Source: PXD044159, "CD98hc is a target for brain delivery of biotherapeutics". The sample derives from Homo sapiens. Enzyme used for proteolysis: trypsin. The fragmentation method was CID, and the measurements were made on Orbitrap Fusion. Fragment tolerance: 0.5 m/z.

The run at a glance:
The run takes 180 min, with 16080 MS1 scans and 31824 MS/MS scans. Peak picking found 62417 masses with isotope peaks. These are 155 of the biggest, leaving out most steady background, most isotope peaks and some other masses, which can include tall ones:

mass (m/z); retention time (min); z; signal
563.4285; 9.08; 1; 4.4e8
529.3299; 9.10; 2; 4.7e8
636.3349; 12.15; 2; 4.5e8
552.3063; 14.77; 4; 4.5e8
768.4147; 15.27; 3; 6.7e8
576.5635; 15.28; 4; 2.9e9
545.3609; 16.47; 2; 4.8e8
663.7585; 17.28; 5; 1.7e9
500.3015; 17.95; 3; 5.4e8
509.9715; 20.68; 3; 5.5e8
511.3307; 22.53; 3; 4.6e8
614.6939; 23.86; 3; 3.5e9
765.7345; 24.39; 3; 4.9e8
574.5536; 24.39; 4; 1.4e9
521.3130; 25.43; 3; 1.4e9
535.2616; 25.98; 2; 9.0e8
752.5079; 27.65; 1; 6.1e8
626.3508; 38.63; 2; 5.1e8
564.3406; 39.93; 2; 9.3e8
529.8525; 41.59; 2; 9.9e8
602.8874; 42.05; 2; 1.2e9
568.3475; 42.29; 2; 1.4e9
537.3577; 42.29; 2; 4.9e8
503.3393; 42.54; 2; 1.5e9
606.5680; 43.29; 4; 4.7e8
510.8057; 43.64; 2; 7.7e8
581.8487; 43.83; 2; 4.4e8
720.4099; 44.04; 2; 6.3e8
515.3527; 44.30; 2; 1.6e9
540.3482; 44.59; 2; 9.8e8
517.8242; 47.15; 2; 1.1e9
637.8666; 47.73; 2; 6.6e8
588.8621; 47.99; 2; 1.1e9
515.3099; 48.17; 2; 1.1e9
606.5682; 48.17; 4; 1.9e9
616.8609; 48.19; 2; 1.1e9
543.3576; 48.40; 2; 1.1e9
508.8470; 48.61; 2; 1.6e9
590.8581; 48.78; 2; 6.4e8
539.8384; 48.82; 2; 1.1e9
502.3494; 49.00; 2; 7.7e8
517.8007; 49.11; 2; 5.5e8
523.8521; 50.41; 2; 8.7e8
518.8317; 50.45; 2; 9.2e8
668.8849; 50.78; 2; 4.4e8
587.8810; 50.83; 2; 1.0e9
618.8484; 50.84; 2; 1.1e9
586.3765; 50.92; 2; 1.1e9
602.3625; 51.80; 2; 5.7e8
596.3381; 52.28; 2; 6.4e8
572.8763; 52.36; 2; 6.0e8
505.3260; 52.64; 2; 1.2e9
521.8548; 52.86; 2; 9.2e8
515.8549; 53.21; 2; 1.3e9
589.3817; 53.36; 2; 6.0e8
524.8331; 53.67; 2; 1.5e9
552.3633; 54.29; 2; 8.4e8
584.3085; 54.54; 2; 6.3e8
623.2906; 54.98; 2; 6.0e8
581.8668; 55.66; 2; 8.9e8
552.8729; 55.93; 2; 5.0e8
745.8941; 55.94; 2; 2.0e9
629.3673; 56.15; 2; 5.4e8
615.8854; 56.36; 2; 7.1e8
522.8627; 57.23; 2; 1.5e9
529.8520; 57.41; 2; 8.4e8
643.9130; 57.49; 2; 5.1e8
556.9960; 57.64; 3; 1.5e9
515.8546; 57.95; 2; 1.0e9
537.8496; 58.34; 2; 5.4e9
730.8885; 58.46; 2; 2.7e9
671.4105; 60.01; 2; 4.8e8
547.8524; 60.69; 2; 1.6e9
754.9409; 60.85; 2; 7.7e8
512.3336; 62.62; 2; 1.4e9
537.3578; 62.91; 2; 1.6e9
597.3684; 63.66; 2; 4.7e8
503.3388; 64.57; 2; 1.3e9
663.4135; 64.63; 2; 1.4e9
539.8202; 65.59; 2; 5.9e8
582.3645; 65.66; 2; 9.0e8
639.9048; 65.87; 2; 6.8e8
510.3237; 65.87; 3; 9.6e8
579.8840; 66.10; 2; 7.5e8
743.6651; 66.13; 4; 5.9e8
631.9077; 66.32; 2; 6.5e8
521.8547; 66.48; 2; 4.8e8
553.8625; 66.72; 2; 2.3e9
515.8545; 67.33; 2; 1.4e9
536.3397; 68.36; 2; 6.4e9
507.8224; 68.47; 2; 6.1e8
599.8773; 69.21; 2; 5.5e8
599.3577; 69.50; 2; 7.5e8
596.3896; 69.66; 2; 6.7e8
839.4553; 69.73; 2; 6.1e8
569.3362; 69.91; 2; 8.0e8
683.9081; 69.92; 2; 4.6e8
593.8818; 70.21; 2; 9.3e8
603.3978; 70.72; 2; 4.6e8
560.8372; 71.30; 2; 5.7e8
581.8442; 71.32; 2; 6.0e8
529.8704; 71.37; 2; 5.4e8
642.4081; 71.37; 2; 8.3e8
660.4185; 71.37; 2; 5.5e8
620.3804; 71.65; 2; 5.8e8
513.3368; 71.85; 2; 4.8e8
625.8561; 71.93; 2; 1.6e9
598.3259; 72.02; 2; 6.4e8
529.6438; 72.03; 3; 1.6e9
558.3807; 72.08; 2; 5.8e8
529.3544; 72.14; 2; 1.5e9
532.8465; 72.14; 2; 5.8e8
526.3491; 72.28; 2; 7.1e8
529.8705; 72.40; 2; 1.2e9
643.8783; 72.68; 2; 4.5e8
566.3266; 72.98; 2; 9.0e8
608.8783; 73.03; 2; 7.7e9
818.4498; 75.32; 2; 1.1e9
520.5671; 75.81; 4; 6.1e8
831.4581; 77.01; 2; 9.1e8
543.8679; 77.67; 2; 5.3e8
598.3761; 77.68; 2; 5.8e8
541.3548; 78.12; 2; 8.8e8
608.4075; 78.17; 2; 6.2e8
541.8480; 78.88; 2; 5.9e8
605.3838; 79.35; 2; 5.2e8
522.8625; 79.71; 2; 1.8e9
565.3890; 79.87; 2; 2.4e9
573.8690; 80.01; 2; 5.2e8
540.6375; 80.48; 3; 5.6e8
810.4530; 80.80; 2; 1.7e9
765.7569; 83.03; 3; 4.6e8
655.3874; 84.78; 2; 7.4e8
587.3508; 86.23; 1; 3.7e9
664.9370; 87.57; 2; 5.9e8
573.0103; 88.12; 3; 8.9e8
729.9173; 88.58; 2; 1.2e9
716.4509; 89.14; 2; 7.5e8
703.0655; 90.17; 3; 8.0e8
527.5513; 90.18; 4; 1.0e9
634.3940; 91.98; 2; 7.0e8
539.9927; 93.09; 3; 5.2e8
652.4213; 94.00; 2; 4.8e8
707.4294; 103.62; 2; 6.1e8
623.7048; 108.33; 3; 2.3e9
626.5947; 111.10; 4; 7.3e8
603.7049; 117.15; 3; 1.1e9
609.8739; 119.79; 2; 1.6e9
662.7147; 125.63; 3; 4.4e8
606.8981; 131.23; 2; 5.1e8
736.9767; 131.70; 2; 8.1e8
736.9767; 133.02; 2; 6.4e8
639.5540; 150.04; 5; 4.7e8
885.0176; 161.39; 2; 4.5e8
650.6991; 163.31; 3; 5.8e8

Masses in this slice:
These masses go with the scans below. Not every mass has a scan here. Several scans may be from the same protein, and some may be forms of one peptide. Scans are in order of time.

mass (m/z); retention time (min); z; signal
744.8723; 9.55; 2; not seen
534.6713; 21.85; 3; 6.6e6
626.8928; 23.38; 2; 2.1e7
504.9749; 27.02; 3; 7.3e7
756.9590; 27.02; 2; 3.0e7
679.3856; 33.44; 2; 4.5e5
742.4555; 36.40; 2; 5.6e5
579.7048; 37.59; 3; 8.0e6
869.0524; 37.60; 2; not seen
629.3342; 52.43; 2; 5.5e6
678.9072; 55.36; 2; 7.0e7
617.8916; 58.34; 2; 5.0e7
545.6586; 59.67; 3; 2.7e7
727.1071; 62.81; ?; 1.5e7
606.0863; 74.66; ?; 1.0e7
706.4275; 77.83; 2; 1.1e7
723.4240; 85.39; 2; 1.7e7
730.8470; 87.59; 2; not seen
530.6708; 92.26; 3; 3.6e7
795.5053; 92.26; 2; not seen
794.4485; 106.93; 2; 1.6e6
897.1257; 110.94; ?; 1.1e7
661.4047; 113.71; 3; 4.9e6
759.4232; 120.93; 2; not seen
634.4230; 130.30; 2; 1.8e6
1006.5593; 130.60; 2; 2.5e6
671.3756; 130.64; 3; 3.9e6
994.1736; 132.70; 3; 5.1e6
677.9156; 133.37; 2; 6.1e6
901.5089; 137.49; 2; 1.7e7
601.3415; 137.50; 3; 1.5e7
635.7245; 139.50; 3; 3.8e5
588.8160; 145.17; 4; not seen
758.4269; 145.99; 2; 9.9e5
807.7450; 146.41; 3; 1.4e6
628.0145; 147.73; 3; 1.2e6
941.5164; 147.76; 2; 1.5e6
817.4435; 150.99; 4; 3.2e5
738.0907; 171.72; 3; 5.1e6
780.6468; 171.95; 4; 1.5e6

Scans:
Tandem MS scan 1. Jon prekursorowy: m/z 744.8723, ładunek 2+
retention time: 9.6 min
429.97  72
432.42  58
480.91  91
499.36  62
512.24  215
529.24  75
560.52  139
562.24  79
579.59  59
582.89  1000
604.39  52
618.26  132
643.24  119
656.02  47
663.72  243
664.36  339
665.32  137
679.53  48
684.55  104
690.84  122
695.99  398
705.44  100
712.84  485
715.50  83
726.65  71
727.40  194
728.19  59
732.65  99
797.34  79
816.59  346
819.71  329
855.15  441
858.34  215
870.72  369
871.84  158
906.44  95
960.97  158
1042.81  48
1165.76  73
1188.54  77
Explained peaks: none
Possible sequences: unassigned

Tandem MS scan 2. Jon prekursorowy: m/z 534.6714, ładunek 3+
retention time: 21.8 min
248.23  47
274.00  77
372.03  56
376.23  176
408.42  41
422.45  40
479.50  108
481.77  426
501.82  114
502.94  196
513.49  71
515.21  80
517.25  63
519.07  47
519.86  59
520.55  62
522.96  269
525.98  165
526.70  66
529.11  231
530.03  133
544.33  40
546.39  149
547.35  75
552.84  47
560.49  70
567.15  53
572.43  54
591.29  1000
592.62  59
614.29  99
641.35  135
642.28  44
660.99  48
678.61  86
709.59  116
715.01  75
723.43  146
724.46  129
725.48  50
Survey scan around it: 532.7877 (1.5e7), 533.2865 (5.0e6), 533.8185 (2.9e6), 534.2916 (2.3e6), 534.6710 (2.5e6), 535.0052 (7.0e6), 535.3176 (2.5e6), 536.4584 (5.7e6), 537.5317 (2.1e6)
Explained peaks:
y8(2+): 479.50
b3: 544.33
b9(2+): 614.29
Possible sequences:
  [TMT6plex]-ARSTLSRLLSIR | tentative, 45%
From: DDB1- and CUL4-associated factor 12-like protein 2 (DCAF12L2, Q5VW00), if the peptide is right

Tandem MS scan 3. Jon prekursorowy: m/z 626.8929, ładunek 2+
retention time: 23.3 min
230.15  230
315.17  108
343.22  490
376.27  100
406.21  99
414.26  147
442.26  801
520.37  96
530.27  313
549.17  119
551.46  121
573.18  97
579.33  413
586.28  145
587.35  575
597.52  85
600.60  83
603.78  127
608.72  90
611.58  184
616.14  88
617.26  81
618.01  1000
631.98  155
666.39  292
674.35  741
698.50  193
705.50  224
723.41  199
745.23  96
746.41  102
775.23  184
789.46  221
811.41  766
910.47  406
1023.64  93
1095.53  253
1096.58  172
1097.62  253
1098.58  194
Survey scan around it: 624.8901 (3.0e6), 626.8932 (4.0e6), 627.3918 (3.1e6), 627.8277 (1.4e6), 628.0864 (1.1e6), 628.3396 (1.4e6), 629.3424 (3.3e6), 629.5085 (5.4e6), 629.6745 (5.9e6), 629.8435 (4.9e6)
Explained peaks:
y1: 376.27
y3: 530.27
y4: 587.35
y5: 674.35
y6: 811.41
y6(2+): 406.21
y7: 910.47
b1: 343.22
b2: 442.26
b3: 579.33
b4: 666.39
b5: 723.41
a1: 315.17
a2: 414.26
a3: 551.46
prec-18(2+): 618.01
Possible sequences:
  [TMT6plex]-LVHSGPGK[TMT6plex] | firm, 99%
From: Beta-1-syntrophin (SNTB1, Q13884)

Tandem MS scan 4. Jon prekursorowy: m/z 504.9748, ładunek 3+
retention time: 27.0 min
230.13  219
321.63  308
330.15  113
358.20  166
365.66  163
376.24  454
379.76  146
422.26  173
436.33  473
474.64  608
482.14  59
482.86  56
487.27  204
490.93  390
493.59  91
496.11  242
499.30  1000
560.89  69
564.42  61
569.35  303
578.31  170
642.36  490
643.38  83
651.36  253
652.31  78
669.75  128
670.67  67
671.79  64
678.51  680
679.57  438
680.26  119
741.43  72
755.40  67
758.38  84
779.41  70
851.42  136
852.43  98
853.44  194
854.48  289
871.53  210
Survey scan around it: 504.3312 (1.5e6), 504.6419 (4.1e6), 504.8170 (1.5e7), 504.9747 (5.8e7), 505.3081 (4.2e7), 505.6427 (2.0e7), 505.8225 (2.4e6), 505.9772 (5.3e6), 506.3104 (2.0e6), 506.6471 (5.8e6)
Explained peaks:
y1: 376.24
y3: 642.36
y3(2+): 321.63
y4: 755.40
y5: 854.48
y7(2+): 564.42
b2: 499.30
b3(2+): 330.15
b4: 758.38
b4(2+): 379.76
b5: 871.53
b5(2+): 436.33
b7(2+): 569.35
y2-18: 487.27
b4-17: 741.43
a1 or y1-18: 358.20
y3 M+1: 643.38
Possible sequences:
  [TMT6plex]-RLC[Carbamidomethyl]VLHEK[TMT6plex] | firm, 99%
From: Albumin (ALB, P02769, Bos taurus), a common contaminant

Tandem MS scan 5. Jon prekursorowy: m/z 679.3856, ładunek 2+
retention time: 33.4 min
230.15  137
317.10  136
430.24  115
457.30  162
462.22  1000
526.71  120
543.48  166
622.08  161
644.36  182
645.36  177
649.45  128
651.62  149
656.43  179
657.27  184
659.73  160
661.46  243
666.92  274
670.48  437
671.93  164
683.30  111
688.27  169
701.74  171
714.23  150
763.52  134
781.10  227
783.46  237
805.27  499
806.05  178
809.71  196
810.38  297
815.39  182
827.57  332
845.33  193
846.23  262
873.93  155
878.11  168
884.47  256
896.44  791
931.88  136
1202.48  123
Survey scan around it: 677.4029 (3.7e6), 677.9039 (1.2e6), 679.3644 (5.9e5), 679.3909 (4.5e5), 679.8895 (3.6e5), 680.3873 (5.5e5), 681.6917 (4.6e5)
Explained peaks:
y4: 462.22
y6: 714.23
y7: 815.39
b1: 317.10
b2: 430.24
b4: 644.36
b6: 896.44
b5-18: 763.52
prec-18(2+): 670.48
Possible sequences:
  [TMT6plex]-SILTHDSSIR | firm, 99%
From: Fibrinogen gamma chain (FGG, P02679)

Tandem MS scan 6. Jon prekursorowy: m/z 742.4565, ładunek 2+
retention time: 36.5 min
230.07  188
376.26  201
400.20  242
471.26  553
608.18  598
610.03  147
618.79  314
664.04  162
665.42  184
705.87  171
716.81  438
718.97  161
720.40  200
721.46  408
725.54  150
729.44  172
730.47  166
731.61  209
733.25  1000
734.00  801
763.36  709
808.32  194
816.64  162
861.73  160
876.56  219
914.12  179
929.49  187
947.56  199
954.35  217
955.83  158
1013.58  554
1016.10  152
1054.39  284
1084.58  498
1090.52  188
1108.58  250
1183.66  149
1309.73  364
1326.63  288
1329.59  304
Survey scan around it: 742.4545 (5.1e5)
Explained peaks:
y1: 376.26
y5: 763.36
y6: 876.56
y7: 1013.58
y8: 1084.58
y9: 1183.66
b2: 400.20
b3: 471.26
b4: 608.18
b5: 721.46
b6: 808.32
b9: 1108.58
b9-18: 1090.52
prec-18(2+): 733.25
Possible sequences:
  [TMT6plex]-AVAHLSNSVK[TMT6plex] | firm, 99%
From: Rap guanine nucleotide exchange factor 3 (RAPGEF3, O95398)

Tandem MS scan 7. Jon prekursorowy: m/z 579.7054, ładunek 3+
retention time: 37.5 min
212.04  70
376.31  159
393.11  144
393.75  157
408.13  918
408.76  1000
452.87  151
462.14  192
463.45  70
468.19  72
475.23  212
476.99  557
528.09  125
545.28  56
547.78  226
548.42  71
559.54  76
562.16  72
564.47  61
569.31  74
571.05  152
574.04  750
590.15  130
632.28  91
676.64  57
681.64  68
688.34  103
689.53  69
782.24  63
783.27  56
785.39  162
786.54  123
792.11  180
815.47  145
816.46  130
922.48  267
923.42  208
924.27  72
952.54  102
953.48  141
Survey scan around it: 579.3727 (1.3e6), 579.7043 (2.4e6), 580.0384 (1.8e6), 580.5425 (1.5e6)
Explained peaks:
y1: 376.31
y2: 475.23
y4: 688.34
y5: 785.39
y5(2+): 393.75
y6: 922.48
y6(2+): 462.14
b3: 815.47
b3(2+): 408.76
b4: 952.54
b4(2+): 476.99
b7(2+): 632.28
Possible sequences:
  [TMT6plex]-K[TMT6plex]LDHPNVVK[TMT6plex] | firm, 99%
From: Calcium/calmodulin-dependent protein kinase kinase 2 (CAMKK2, Q96RR4)

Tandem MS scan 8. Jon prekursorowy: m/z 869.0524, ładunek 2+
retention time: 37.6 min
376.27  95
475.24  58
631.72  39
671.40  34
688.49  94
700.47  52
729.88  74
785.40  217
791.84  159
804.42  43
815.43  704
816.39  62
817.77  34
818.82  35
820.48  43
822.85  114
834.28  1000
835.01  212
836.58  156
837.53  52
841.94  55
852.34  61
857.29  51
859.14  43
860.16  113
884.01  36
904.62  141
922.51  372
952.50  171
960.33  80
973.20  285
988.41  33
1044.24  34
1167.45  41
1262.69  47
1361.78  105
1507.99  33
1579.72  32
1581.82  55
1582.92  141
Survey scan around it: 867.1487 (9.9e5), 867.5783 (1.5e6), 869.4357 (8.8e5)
The same neutral mass as scan 7, in a different charge state and at about the same time. Shared peaks include scan 7's b3, b4, y1, y2, y4, y5 and y6.
Explained peaks:
y1: 376.27
y2: 475.24
y4: 688.49
y5: 785.40
y6: 922.51
b2: 700.47
b3: 815.43
b4: 952.50
b7: 1262.69
b8: 1361.78
y4-17: 671.40
prec-18(2+): 860.16
b3 M+1: 816.39
Possible sequences:
  [TMT6plex]-K[TMT6plex]LDHPNVVK[TMT6plex] | firm, 99%
From: Calcium/calmodulin-dependent protein kinase kinase 2 (CAMKK2, Q96RR4)

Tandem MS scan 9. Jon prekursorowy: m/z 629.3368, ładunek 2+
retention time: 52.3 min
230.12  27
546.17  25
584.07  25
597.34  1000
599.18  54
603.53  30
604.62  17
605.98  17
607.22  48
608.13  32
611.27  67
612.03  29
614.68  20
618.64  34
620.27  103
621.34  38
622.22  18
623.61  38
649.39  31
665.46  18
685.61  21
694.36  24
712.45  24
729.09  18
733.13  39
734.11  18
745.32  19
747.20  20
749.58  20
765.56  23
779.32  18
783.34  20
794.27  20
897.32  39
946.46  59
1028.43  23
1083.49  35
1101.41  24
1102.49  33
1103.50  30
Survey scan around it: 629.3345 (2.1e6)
Explained peaks:
y4: 546.17
b3: 611.27
b4: 712.45
b5: 783.34
b6: 946.46
b7: 1083.49
b4-18: 694.36
prec-18(2+): 620.27
Possible sequences:
  [TMT6plex]-SFFTAYHR | good, 90%
From: Fructosamine-3-kinase (FN3K, Q9H479)

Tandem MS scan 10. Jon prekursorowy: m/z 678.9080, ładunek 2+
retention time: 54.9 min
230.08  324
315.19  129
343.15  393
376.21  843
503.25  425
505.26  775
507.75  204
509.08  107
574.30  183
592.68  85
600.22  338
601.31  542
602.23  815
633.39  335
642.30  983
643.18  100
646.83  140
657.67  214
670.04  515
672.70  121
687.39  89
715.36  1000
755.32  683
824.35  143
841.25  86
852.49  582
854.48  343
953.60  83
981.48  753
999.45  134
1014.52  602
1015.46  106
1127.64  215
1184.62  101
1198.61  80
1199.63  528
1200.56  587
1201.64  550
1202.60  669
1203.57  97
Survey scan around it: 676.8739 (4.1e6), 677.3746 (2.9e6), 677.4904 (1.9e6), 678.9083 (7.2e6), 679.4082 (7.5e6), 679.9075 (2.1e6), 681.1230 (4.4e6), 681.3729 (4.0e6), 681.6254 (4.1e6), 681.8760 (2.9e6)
Against scan 4, the neutral mass is about 156.10 Da lighter. The peaks in common include that scan's y1, y3, y4 and y5. Shifted by that mass: scan 4's b2 to 343.15 (b1 here), b4 to 602.23 (b3 here), b5 to 715.36 (b4 here).
Explained peaks:
y1: 376.21
y2: 505.26
y3: 642.30
y4: 755.32
y5: 854.48
y6: 1014.52
y6(2+): 507.75
b1: 343.15
b2: 503.25
b3: 602.23
b4: 715.36
b5: 852.49
b6: 981.48
a1: 315.19
a3: 574.30
a4: 687.39
prec-18(2+): 670.04
y3 M+1: 643.18
y6 M+1: 1015.46
Possible sequences:
  [TMT6plex]-LC[Carbamidomethyl]VLHEK[TMT6plex] | firm, 99%
From: Albumin (ALB, P02769, Bos taurus), a common contaminant

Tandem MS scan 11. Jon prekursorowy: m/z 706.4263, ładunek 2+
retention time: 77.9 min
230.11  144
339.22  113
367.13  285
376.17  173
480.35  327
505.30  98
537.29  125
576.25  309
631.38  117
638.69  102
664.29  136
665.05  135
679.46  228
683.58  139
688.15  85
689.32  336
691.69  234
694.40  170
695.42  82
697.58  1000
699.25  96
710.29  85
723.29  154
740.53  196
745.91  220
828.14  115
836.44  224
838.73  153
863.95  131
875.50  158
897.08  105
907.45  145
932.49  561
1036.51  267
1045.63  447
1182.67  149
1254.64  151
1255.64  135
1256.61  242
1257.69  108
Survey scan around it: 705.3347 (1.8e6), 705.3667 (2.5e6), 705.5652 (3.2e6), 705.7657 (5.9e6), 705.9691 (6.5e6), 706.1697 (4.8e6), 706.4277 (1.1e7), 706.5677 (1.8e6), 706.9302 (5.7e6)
Explained peaks:
y1: 376.17
y2: 505.30
y3: 576.25
y4: 689.32
y5: 875.50
y6: 932.49
y7: 1045.63
b1: 367.13
b2: 480.35
b3: 537.29
b4: 723.29
b5: 836.44
b6: 907.45
b7: 1036.51
a1: 339.22
prec-18(2+): 697.58
Possible sequences:
  [TMT6plex]-HLGWLAEK[TMT6plex] | firm, 99%
From: Beta-1-syntrophin (SNTB1, Q13884)

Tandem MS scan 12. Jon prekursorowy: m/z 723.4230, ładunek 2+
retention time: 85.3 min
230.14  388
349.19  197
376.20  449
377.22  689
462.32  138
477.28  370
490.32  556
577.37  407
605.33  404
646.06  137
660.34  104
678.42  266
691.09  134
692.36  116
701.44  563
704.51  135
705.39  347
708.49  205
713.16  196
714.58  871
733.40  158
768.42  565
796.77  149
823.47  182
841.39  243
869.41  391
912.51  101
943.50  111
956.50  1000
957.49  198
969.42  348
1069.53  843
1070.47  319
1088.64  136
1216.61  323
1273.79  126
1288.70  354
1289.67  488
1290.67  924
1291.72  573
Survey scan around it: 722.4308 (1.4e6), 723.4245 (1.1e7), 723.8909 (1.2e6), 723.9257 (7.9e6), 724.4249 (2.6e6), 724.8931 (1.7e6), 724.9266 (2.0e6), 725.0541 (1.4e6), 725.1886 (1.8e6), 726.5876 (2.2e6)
Explained peaks:
y1: 376.20
y2: 477.28
y3: 605.33
y4: 768.42
y5: 869.41
y6: 956.50
y7: 1069.53
b1: 377.22
b2: 490.32
b3: 577.37
b4: 678.42
b5: 841.39
b6: 969.42
b4-18: 660.34
b5-18: 823.47
a1: 349.19
a2: 462.32
prec-18(2+): 714.58
y6 M+1: 957.49
Possible sequences:
  [TMT6plex]-FLSTYQTK[TMT6plex] | firm, 99%
From: Fibrinogen gamma chain (FGG, P02679)

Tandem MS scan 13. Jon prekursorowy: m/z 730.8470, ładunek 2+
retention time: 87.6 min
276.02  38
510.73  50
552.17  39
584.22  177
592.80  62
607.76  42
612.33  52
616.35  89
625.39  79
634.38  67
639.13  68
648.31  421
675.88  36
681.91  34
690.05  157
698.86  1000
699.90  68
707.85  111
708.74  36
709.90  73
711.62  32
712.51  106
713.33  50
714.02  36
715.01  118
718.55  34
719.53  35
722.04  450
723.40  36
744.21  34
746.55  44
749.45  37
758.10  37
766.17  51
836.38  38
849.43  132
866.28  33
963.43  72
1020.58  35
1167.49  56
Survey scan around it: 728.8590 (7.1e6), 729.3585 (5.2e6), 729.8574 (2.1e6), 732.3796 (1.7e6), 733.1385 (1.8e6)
Explained peaks:
y5: 612.33
y6: 749.45
y7: 836.38
b3: 625.39
b4: 712.51
b5: 849.43
b6: 963.43
b7: 1020.58
b8: 1167.49
b8(2+): 584.22
b9(2+): 648.31
prec-18(2+): 722.04
b4 M+1: 713.33
Possible sequences:
  [TMT6plex]-FFTSHNGM[Oxidation]QF | firm, 99%
From: Fibrinogen gamma chain (FGG, P02679)

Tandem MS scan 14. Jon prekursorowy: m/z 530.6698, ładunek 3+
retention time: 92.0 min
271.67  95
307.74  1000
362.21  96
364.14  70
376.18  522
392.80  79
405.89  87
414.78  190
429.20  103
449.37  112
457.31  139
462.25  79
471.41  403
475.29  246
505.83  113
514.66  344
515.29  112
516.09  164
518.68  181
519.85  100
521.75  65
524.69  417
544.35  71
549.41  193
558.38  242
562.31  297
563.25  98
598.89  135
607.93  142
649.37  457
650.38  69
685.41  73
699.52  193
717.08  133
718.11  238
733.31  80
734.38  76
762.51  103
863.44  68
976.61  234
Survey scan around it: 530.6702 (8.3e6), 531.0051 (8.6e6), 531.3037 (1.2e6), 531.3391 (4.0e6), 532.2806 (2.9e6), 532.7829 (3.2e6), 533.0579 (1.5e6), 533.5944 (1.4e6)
Explained peaks:
y1: 376.18
y2: 475.29
y3: 562.31
y4: 649.37
y5: 762.51
y6: 863.44
y7: 976.61
b3(2+): 307.74
b4(2+): 364.14
b5(2+): 414.78
b7(2+): 514.66
b8(2+): 558.38
b9(2+): 607.93
y2-18: 457.31
y3-18: 544.35
b5-18(2+): 405.89
b6-18(2+): 462.25
b7-18(2+): 505.83
b8-18(2+): 549.41
b9-18(2+): 598.89
b6(2+) or a2: 471.41
prec-18(3+): 524.69
y3 M+1: 563.25
y4 M+1: 650.38
Possible sequences:
  [TMT6plex]-RIDITLSSVK[TMT6plex] | firm, 99%
From: Galectin-3-binding protein (LGALS3BP, Q08380)

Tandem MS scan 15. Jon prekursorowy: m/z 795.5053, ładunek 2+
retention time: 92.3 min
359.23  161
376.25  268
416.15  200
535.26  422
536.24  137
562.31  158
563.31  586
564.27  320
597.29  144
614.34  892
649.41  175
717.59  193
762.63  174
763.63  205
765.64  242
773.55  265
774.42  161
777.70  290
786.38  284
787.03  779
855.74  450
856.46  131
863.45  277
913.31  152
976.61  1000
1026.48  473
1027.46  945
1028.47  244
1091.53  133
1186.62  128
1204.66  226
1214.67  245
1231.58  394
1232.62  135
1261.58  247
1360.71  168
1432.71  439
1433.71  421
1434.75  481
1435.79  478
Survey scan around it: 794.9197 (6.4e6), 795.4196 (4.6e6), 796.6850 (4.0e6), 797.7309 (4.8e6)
The same neutral mass as scan 14, at another charge and at about the same time. The peaks in common include scan 14's y1, y3, y4, y5, y6 and y7.
Explained peaks:
y1: 376.25
y3: 562.31
y4: 649.41
y5: 762.63
y6: 863.45
y7: 976.61
y8: 1091.53
y9: 1204.66
b3: 614.34
b9: 1214.67
y1-17: 359.23
b3-17: 597.29
y9-18 or a9: 1186.62
prec-18(2+): 786.38
Possible sequences:
  [TMT6plex]-RIDITLSSVK[TMT6plex] | firm, 99%
From: Galectin-3-binding protein (LGALS3BP, Q08380)

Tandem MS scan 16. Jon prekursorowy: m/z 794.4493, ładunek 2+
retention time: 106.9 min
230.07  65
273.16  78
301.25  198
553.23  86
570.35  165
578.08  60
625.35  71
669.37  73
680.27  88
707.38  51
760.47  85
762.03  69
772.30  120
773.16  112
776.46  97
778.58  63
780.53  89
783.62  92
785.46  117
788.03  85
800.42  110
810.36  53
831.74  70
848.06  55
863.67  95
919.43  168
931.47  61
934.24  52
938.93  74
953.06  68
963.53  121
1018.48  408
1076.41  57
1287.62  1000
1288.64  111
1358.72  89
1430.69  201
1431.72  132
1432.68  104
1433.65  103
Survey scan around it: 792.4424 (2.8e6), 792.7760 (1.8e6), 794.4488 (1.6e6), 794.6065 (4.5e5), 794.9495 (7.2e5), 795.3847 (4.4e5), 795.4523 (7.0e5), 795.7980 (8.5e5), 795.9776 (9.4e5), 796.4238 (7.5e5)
Explained peaks:
y5: 570.35
y6: 669.37
y7: 800.42
y8: 963.53
y9: 1076.41
y11: 1287.62
b1: 301.25
b4: 625.35
b6: 919.43
b7: 1018.48
y5-17: 553.23
a1: 273.16
a5: 760.47
prec-18(2+): 785.46
y11 M+1: 1288.64
Possible sequences:
  [TMT6plex]-APNLYMVPQGIR | firm, 99%
From: Myoferlin (MYOF, Q9NZM1)

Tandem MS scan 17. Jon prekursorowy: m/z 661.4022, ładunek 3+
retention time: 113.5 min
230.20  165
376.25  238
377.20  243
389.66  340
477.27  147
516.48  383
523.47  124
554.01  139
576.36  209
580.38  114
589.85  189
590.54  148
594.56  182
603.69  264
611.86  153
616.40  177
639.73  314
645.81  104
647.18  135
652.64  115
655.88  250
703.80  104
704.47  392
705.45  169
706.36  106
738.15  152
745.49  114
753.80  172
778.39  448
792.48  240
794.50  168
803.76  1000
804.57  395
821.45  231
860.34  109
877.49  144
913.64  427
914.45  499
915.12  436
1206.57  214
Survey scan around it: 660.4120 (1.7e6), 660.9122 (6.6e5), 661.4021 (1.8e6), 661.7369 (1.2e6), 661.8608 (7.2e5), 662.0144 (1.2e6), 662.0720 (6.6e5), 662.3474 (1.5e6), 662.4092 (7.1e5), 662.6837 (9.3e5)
Explained peaks:
y1: 376.25
y2: 477.27
y3: 576.36
y4: 705.45
b1: 377.20
b5(2+): 516.48
b6(2+): 589.85
b7(2+): 639.73
b8(2+): 703.80
b9(2+): 753.80
y10-18(2+): 794.50
y10(2+) or b10(2+): 803.76
Possible sequences:
  [TMT6plex]-FPK[TMT6plex]AEFVEVTK[TMT6plex] | firm, 99%
From: Albumin (ALB, P02769, Bos taurus), a common contaminant

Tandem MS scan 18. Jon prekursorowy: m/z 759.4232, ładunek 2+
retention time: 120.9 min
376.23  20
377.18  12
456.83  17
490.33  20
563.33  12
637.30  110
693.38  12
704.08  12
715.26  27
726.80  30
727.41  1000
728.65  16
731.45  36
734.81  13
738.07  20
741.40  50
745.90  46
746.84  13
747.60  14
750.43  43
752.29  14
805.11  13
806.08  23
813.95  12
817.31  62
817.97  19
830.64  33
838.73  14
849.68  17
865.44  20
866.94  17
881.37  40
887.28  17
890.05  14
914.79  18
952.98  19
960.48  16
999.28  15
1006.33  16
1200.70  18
Explained peaks:
y1: 376.23
y4: 637.30
b5: 881.37
prec-18(2+): 750.43
Possible sequences:
  [TMT6plex]-M[Oxidation]LYLDFGGK[TMT6plex] | good, 90%
From: Beta-1-syntrophin (SNTB1, Q13884)

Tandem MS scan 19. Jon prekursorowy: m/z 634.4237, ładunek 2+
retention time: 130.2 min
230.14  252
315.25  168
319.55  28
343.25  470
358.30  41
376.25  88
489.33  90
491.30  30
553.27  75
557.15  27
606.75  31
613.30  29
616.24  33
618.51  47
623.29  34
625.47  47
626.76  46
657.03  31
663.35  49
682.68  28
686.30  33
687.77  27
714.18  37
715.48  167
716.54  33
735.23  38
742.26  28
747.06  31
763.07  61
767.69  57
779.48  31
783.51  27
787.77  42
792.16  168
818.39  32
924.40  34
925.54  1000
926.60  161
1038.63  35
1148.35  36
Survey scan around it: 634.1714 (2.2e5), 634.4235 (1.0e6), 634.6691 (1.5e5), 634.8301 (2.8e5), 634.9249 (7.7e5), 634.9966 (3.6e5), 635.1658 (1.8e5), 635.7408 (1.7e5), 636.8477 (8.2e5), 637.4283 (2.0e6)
Explained peaks:
y1: 376.25
y2: 489.33
y3: 618.51
y4: 715.48
y6: 925.54
b1: 343.25
b3: 553.27
b5: 779.48
a1: 315.25
prec-18(2+): 625.47
y4 M+1: 716.54
y6 M+1: 926.60
Possible sequences:
  [TMT6plex]-IPLPELK[TMT6plex] | tentative, 50%
  [TMT6plex]-IPLPEIK[TMT6plex] | tentative, 50%
From: Transcription initiation factor TFIID subunit 5 (TAF5, Q15542) (or a close relative)

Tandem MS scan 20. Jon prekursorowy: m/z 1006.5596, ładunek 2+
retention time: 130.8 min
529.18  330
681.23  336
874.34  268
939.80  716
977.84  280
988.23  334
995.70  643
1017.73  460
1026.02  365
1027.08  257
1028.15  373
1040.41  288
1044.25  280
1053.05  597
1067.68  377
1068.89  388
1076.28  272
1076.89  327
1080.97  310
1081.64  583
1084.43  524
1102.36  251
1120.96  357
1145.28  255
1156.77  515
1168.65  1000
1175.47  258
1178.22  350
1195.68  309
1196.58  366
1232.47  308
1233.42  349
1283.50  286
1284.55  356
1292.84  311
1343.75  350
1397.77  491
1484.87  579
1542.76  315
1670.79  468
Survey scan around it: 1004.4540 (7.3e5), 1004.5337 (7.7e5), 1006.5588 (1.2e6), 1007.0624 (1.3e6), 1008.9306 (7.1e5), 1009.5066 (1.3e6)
Explained peaks:
y4: 529.18
y11: 1195.68
b6: 874.34
b10: 1283.50
Possible sequences:
  [TMT6plex]-IQAQFGPLAQLSPQER | good, 90%
From: Signal transducer and activator of transcription 5B (STAT5B, P51692)

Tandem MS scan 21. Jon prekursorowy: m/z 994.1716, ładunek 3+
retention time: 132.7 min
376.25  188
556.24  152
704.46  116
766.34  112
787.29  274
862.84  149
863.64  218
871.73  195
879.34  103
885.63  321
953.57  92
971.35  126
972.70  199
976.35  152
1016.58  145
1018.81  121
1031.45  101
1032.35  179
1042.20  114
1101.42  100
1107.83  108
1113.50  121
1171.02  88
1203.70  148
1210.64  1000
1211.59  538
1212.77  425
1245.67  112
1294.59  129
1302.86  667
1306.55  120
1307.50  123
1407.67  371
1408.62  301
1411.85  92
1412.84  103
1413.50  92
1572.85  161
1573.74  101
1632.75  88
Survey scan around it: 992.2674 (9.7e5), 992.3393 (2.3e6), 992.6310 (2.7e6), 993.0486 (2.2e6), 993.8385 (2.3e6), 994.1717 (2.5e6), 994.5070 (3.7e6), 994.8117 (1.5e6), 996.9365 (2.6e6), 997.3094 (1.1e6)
Explained peaks:
y1: 376.25
y4: 766.34
y5: 879.34
y7: 1113.50
y8: 1210.64
y11: 1572.85
y11(2+): 787.29
y15(2+): 1018.81
y19(2+): 1294.59
b2: 556.24
b6: 1031.45
b8: 1306.55
b9: 1407.67
b9(2+): 704.46
b11: 1632.75
b12(2+): 885.63
b16(2+): 1107.83
b19(2+): 1302.86
y18-18(2+): 1203.70
b15-18(2+): 1042.20
y8 M+1: 1211.59
b8 M+1: 1307.50
b9 M+1: 1408.62
y11 M+1: 1573.74
Possible sequences:
  [TMT6plex]-YYPYQSFQTPQHPSFLFQDK[TMT6plex] with an M+1 precursor | tentative, 45%
  [TMT6plex]-YYPYQSFQTPQ[Deamidated]HPSFLFQDK[TMT6plex] | speculative, 25%
  [TMT6plex]-YYPYQSFQ[Deamidated]TPQHPSFLFQDK[TMT6plex] | speculative, 5%
From: Galectin-3-binding protein (LGALS3BP, Q08380), if the peptide is right

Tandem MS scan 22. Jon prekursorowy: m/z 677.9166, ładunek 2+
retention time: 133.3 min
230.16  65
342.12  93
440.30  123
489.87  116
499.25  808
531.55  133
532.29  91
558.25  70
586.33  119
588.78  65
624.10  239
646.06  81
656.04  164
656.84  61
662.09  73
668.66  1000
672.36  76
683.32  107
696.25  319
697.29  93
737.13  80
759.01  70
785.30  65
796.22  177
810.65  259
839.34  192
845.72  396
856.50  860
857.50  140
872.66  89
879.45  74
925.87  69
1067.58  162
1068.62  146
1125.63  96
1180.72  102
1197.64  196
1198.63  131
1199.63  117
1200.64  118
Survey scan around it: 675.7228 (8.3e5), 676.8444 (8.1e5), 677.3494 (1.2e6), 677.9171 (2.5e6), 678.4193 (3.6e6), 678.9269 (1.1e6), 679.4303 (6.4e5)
Explained peaks:
y6: 672.36
y8: 856.50
y10: 1068.62
b3: 499.25
b5: 683.32
b9: 1067.58
b10: 1180.72
y3-17: 342.12
y4-18: 440.30
b7-18: 879.45
prec-18(2+): 668.66
y8 M+1: 857.50
Possible sequences:
  [TMT6plex]-GPDALLTVALR | firm, 99%
From: Rap guanine nucleotide exchange factor 3 (RAPGEF3, O95398)

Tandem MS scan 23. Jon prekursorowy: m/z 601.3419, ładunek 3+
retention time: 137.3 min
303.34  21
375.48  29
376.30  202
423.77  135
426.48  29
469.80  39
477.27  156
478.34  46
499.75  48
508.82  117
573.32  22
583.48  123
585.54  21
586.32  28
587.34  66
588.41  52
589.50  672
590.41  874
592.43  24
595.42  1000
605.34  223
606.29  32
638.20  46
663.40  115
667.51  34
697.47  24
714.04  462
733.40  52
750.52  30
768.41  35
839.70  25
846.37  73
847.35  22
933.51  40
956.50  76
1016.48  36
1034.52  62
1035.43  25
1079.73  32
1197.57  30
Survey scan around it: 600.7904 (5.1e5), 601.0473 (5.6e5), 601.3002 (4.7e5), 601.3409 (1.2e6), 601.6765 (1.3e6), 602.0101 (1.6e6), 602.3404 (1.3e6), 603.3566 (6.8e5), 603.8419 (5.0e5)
Relative to scan 12, this peptide measures about 356.17 Da heavier. The peaks in common include scan 12's y1, y2, y3, y4 and y6. Moved by the same mass: scan 12's b1 to 733.40 (b5 here), b2 to 846.37 (b6 here), b3 to 933.51 (b7 here), b4 to 1034.52 (b8 here), b5 to 1197.57 (b9 here).
Explained peaks:
y1: 376.30
y2: 477.27
y3: 605.34
y3(2+): 303.34
y4: 768.41
y6: 956.50
b4: 586.32
b5: 733.40
b6: 846.37
b6(2+): 423.77
b7: 933.51
b8: 1034.52
b9: 1197.57
b10(2+): 663.40
b11(2+): 714.04
y3-18: 587.34
y6-18(2+): 469.80
b8-18: 1016.48
b8-18(2+): 508.82
b9-18(2+): 590.41
prec-18(3+): 595.42
y2 M+1: 478.34
y3 M+1: 606.29
b6 M+1: 847.35
b8 M+1: 1035.43
Possible sequences:
  [TMT6plex]-GIADFLSTYQTK[TMT6plex] | firm, 99%
From: Fibrinogen gamma chain (FGG, P02679)

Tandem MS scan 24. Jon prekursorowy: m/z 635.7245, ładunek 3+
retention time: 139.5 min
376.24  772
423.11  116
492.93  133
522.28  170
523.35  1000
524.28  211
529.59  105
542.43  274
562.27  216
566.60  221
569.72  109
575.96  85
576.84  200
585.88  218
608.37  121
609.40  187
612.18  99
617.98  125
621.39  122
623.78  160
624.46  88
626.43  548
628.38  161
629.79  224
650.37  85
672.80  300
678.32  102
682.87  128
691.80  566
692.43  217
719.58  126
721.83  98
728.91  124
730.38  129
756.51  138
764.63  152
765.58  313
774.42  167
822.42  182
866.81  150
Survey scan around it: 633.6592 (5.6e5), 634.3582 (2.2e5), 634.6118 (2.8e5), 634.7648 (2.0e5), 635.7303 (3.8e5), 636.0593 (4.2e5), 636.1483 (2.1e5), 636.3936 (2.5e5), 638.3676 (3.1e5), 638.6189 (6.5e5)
Explained peaks:
y1: 376.24
y2: 523.35
y5: 822.42
y8(2+): 566.60
y9(2+): 623.78
b3: 562.27
b5: 774.42
b7(2+): 492.93
b8(2+): 542.43
b9(2+): 585.88
b11(2+): 691.80
b12(2+): 765.58
b10-18(2+): 626.43
prec-18(3+): 629.79
y2 M+1: 524.28
Possible sequences:
  FGK[TMT6plex]PDPIVSVIFK[TMT6plex] | firm, 99%
From: Myoferlin (MYOF, Q9NZM1)

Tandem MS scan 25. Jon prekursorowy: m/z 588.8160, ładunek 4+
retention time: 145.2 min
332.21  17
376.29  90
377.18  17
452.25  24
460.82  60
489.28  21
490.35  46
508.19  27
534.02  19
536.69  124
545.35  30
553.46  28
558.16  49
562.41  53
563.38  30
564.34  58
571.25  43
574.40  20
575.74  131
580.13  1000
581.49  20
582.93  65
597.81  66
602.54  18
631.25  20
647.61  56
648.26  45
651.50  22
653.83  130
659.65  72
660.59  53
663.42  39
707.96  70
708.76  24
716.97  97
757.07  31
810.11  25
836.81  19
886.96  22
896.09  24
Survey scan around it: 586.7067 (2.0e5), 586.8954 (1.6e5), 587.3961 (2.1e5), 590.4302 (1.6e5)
Explained peaks:
y1: 376.29
y2: 562.41
y3: 663.42
b3: 489.28
b9(2+): 575.74
b13(2+): 810.11
b15(2+): 896.09
y2-17: 545.35
y10(2+) or b12(2+): 716.97
y1 M+1: 377.18
Possible sequences:
  [TMT6plex]-ASTPNGYDNGIIWATWK[TMT6plex] | firm, 99%
From: Fibrinogen gamma chain (FGG, P02679)

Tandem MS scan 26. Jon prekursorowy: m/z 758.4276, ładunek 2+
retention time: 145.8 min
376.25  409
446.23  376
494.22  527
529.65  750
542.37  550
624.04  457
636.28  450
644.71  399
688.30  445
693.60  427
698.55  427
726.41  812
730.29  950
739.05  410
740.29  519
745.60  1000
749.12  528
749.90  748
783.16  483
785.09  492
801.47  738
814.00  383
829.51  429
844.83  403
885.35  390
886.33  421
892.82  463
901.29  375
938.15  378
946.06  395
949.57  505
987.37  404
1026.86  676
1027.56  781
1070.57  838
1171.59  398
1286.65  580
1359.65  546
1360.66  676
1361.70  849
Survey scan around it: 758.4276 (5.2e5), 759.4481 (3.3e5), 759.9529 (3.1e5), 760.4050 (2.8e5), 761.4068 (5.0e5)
Explained peaks:
y8: 885.35
y10: 1070.57
b2: 446.23
b5: 688.30
b6: 801.47
b7: 987.37
b9: 1171.59
Possible sequences:
  [TMT6plex]-SEGQGIWALLGR | firm, 99%
From: PHD finger protein 14 (PHF14, O94880)

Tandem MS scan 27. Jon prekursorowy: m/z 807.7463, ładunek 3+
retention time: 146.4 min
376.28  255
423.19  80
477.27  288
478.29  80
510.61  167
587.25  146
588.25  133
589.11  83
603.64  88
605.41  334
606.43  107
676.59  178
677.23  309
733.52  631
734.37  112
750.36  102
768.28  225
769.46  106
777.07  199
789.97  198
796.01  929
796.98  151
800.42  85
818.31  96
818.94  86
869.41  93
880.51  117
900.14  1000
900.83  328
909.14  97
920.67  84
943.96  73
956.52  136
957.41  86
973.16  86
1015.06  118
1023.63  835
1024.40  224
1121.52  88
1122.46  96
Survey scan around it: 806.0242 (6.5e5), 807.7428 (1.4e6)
Relative to scan 23, the neutral mass is about 619.21 Da heavier. Recurring here: scan 23's y1, y2, y3 and y6. Moved by the same mass, divided by the ion's charge: scan 23's b6(2+) to 733.52 (b11(2+) here), b10(2+) to 973.16 (b15(2+) here), b11(2+) to 1023.63 (b16(2+) here).
Explained peaks:
y1: 376.28
y2: 477.27
y3: 605.41
y5: 869.41
y6: 956.52
b10(2+): 677.23
b11(2+): 733.52
b12(2+): 777.07
b15(2+): 973.16
b16(2+): 1023.63
b14-18(2+): 900.14
y2 M+1: 478.29
y3 M+1: 606.43
y6 M+1: 957.41
Possible sequences:
  [TMT6plex]-C[Carbamidomethyl]PTTC[Carbamidomethyl]GIADFLSTYQTK[TMT6plex] | good, 90%
From: Fibrinogen gamma chain (FGG, P02679)

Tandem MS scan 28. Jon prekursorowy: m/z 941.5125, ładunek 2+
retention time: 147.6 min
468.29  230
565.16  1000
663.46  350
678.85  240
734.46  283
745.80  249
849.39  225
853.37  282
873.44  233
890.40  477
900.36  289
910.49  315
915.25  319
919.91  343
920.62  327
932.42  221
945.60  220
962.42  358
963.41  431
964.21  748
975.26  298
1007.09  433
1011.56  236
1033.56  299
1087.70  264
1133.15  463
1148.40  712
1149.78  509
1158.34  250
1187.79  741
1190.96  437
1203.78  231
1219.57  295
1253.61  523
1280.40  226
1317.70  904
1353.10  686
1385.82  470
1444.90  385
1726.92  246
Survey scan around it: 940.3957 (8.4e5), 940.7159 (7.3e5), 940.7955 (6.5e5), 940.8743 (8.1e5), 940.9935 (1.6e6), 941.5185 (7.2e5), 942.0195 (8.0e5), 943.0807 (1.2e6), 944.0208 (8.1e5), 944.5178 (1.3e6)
Explained peaks:
y3: 663.46
y4: 734.46
y5: 920.62
y6: 1033.56
y8: 1203.78
y9: 1317.70
b3: 565.16
b6: 849.39
b7: 962.42
b8: 1148.40
b9: 1219.57
b7-17: 945.60
prec-18(2+): 932.42
Possible sequences:
  [TMT6plex]-GYDNGIIWATWK[TMT6plex] | firm, 99%
From: Fibrinogen gamma chain (FGG, P02679)

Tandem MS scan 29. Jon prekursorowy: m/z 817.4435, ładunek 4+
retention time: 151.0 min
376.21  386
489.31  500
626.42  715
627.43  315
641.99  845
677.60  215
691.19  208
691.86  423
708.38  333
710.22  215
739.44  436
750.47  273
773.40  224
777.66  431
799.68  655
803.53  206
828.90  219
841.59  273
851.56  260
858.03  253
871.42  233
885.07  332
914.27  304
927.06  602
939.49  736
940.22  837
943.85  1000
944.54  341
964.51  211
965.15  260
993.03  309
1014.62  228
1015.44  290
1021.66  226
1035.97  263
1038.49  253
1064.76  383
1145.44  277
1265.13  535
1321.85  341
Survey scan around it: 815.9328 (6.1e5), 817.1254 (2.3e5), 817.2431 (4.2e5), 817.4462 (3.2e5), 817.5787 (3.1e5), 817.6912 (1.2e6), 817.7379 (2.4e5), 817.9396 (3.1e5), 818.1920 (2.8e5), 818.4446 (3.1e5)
Explained peaks:
y1: 376.21
y2: 489.31
y3: 626.42
y4: 739.44
y7: 1038.49
y15(2+): 943.85
y16(2+): 993.03
y17(3+): 708.38
b7: 1145.44
b8(2+): 641.99
b9(2+): 691.19
b11(2+): 777.66
b12(2+): 841.59
b13(2+): 885.07
b15(2+): 1015.44
b16(2+): 1064.76
b23(3+): 964.51
y7-17: 1021.66
y22(3+) or b22(3+): 927.06
y3 M+1: 627.43
Possible sequences:
  [TMT6plex]-MQWQNVEHVGDQSPYVTSVILHIK[TMT6plex] | firm, 99%
From: Vacuolar protein sorting-associated protein 53 homolog (VPS53, Q5VIR6)

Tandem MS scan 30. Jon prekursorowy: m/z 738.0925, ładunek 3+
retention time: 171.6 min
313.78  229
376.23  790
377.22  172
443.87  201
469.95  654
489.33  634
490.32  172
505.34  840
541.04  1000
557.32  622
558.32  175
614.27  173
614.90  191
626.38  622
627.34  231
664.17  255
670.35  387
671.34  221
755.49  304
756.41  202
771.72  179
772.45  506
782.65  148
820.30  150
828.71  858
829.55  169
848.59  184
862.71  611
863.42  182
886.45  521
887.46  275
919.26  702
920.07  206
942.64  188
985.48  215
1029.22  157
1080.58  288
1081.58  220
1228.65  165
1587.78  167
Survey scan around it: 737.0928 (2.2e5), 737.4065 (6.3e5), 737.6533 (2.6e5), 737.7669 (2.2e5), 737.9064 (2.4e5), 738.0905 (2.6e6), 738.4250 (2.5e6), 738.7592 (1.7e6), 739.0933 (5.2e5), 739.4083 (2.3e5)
Explained peaks:
y1: 376.23
y2: 489.33
y3: 626.38
y3(2+): 313.78
y4: 755.49
y5: 886.45
y5(2+): 443.87
y6: 985.48
y13(2+): 771.72
y14(2+): 828.71
y16(2+): 942.64
b3: 557.32
b4: 670.35
b8(2+): 469.95
b9(2+): 505.34
b10: 1080.58
b10(2+): 541.04
b11(2+): 614.27
b12(2+): 664.17
b15(2+): 862.71
b16(2+): 919.26
b7-18: 863.42
y1 M+1: 377.22
y2 M+1: 490.32
b3 M+1: 558.32
y3 M+1: 627.34
b4 M+1: 671.34
y5 M+1: 887.46
b10 M+1: 1081.58
Possible sequences:
  [TMT6plex]-VIDLPGGGAAFVMEHLK[TMT6plex] | firm, 99%
From: Fructosamine-3-kinase (FN3K, Q9H479)

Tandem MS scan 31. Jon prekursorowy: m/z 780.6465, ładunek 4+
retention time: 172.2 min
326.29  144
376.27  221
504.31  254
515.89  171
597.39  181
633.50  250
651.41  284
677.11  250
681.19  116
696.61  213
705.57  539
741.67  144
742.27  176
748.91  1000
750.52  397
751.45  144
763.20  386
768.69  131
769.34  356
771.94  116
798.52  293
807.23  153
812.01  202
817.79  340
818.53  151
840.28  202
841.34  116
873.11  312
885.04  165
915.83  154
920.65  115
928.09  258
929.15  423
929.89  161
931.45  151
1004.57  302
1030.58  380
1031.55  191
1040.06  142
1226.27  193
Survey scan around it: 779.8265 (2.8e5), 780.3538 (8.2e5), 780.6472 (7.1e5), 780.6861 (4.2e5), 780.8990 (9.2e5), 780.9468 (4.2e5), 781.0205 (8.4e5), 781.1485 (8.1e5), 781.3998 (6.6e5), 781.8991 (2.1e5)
Explained peaks:
y1: 376.27
y2: 504.31
y3: 651.41
y3(2+): 326.29
y4: 750.52
y11(2+): 705.57
y12(2+): 763.20
b5: 818.53
b6: 931.45
b7: 1030.58
b7(2+): 515.89
b8(2+): 597.39
b11(2+): 798.52
b14(2+): 928.09
b16-18(2+): 1004.57
b20-18(2+): 1226.27
y4 M+1: 751.45
b7 M+1: 1031.55
Possible sequences:
  [TMT6plex]-ANQQFLVYC[Carbamidomethyl]EIDGSGNGWTVFQK[TMT6plex] | firm, 99%
From: Fibrinogen gamma chain (FGG, P02679)

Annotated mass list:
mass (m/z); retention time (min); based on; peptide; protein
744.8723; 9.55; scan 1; unknown; -
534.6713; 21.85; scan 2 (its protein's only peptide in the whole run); [TMT6plex]-ARSTLSRLLSIR (only a guess); DCAF12L2, if the peptide is right (rests on one peptide)
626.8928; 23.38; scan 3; [TMT6plex]-LVHSGPGK[TMT6plex]; SNTB1
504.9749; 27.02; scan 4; [TMT6plex]-RLC[Carbamidomethyl]VLHEK[TMT6plex]; ALB of Bos taurus, a contaminant
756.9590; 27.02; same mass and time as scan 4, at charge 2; [TMT6plex]-RLC[Carbamidomethyl]VLHEK[TMT6plex]; ALB of Bos taurus, a contaminant
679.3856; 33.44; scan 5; [TMT6plex]-SILTHDSSIR; FGG
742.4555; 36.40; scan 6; [TMT6plex]-AVAHLSNSVK[TMT6plex]; RAPGEF3
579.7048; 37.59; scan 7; [TMT6plex]-K[TMT6plex]LDHPNVVK[TMT6plex]; CAMKK2
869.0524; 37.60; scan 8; [TMT6plex]-K[TMT6plex]LDHPNVVK[TMT6plex]; CAMKK2
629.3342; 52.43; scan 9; [TMT6plex]-SFFTAYHR; FN3K
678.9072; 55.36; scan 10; [TMT6plex]-LC[Carbamidomethyl]VLHEK[TMT6plex]; ALB of Bos taurus, a contaminant
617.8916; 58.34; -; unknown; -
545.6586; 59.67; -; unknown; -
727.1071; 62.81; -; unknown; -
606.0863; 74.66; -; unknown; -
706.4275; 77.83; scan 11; [TMT6plex]-HLGWLAEK[TMT6plex]; SNTB1
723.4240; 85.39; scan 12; [TMT6plex]-FLSTYQTK[TMT6plex]; FGG
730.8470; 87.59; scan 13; [TMT6plex]-FFTSHNGM[Oxidation]QF; FGG
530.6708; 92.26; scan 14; [TMT6plex]-RIDITLSSVK[TMT6plex]; LGALS3BP
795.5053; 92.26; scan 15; [TMT6plex]-RIDITLSSVK[TMT6plex]; LGALS3BP
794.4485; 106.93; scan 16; [TMT6plex]-APNLYMVPQGIR; MYOF
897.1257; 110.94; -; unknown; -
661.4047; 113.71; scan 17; [TMT6plex]-FPK[TMT6plex]AEFVEVTK[TMT6plex]; ALB of Bos taurus, a contaminant
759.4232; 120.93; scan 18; [TMT6plex]-M[Oxidation]LYLDFGGK[TMT6plex]; SNTB1
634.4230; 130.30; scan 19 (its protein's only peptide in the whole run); [TMT6plex]-IPLPELK[TMT6plex] (I or L uncertain); TAF5 (or a close relative) (rests on one peptide)
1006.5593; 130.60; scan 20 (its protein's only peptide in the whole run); [TMT6plex]-IQAQFGPLAQLSPQER; STAT5B (rests on one peptide)
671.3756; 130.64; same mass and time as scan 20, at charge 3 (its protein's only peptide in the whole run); [TMT6plex]-IQAQFGPLAQLSPQER; STAT5B (rests on one peptide)
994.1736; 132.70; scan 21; [TMT6plex]-YYPYQSFQTPQHPSFLFQDK[TMT6plex] with an M+1 precursor (only a guess); LGALS3BP, if the peptide is right
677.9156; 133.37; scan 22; [TMT6plex]-GPDALLTVALR; RAPGEF3
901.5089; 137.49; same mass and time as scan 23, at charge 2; [TMT6plex]-GIADFLSTYQTK[TMT6plex]; FGG
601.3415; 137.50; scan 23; [TMT6plex]-GIADFLSTYQTK[TMT6plex]; FGG
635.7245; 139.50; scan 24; FGK[TMT6plex]PDPIVSVIFK[TMT6plex]; MYOF
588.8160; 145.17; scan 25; [TMT6plex]-ASTPNGYDNGIIWATWK[TMT6plex]; FGG
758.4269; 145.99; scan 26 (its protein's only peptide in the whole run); [TMT6plex]-SEGQGIWALLGR; PHF14 (rests on one peptide)
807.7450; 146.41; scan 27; [TMT6plex]-C[Carbamidomethyl]PTTC[Carbamidomethyl]GIADFLSTYQTK[TMT6plex]; FGG
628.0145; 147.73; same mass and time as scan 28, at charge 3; [TMT6plex]-GYDNGIIWATWK[TMT6plex]; FGG
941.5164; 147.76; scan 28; [TMT6plex]-GYDNGIIWATWK[TMT6plex]; FGG
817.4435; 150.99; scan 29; [TMT6plex]-MQWQNVEHVGDQSPYVTSVILHIK[TMT6plex]; VPS53
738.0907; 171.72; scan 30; [TMT6plex]-VIDLPGGGAAFVMEHLK[TMT6plex]; FN3K
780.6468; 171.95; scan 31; [TMT6plex]-ANQQFLVYC[Carbamidomethyl]EIDGSGNGWTVFQK[TMT6plex]; FGG

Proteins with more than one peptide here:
- Scans 3, 11 and 18: 3 peptides of Beta-1-syntrophin (SNTB1, Q13884). These scans cover residues 325-332, 380-387 and 496-504 of its 538 residues.
- Scans 4, 10 and 17: 3 peptides of Albumin (ALB, P02769, Bos taurus), a common contaminant. These scans cover residues 246-256 and 482-489 of its 607 residues.
- Scans 5, 12, 13, 23, 25, 27, 28 and 31: 8 peptides of Fibrinogen gamma chain (FGG, P02679). These scans cover residues 45-61, 125-134, 200-222, 329-338 and 383-399 of its 453 residues.
- Scans 6 and 22: 2 peptides of Rap guanine nucleotide exchange factor 3 (RAPGEF3, O95398). These scans cover residues 212-222 and 245-254 of its 923 residues.
- Scans 9 and 30: 2 peptides of Fructosamine-3-kinase (FN3K, Q9H479). These scans cover residues 76-92 and 258-265 of its 309 residues.
- Scans 16 and 24: 2 peptides of Myoferlin (MYOF, Q9NZM1). These scans cover residues 17-29 and 1287-1298 of its 2061 residues.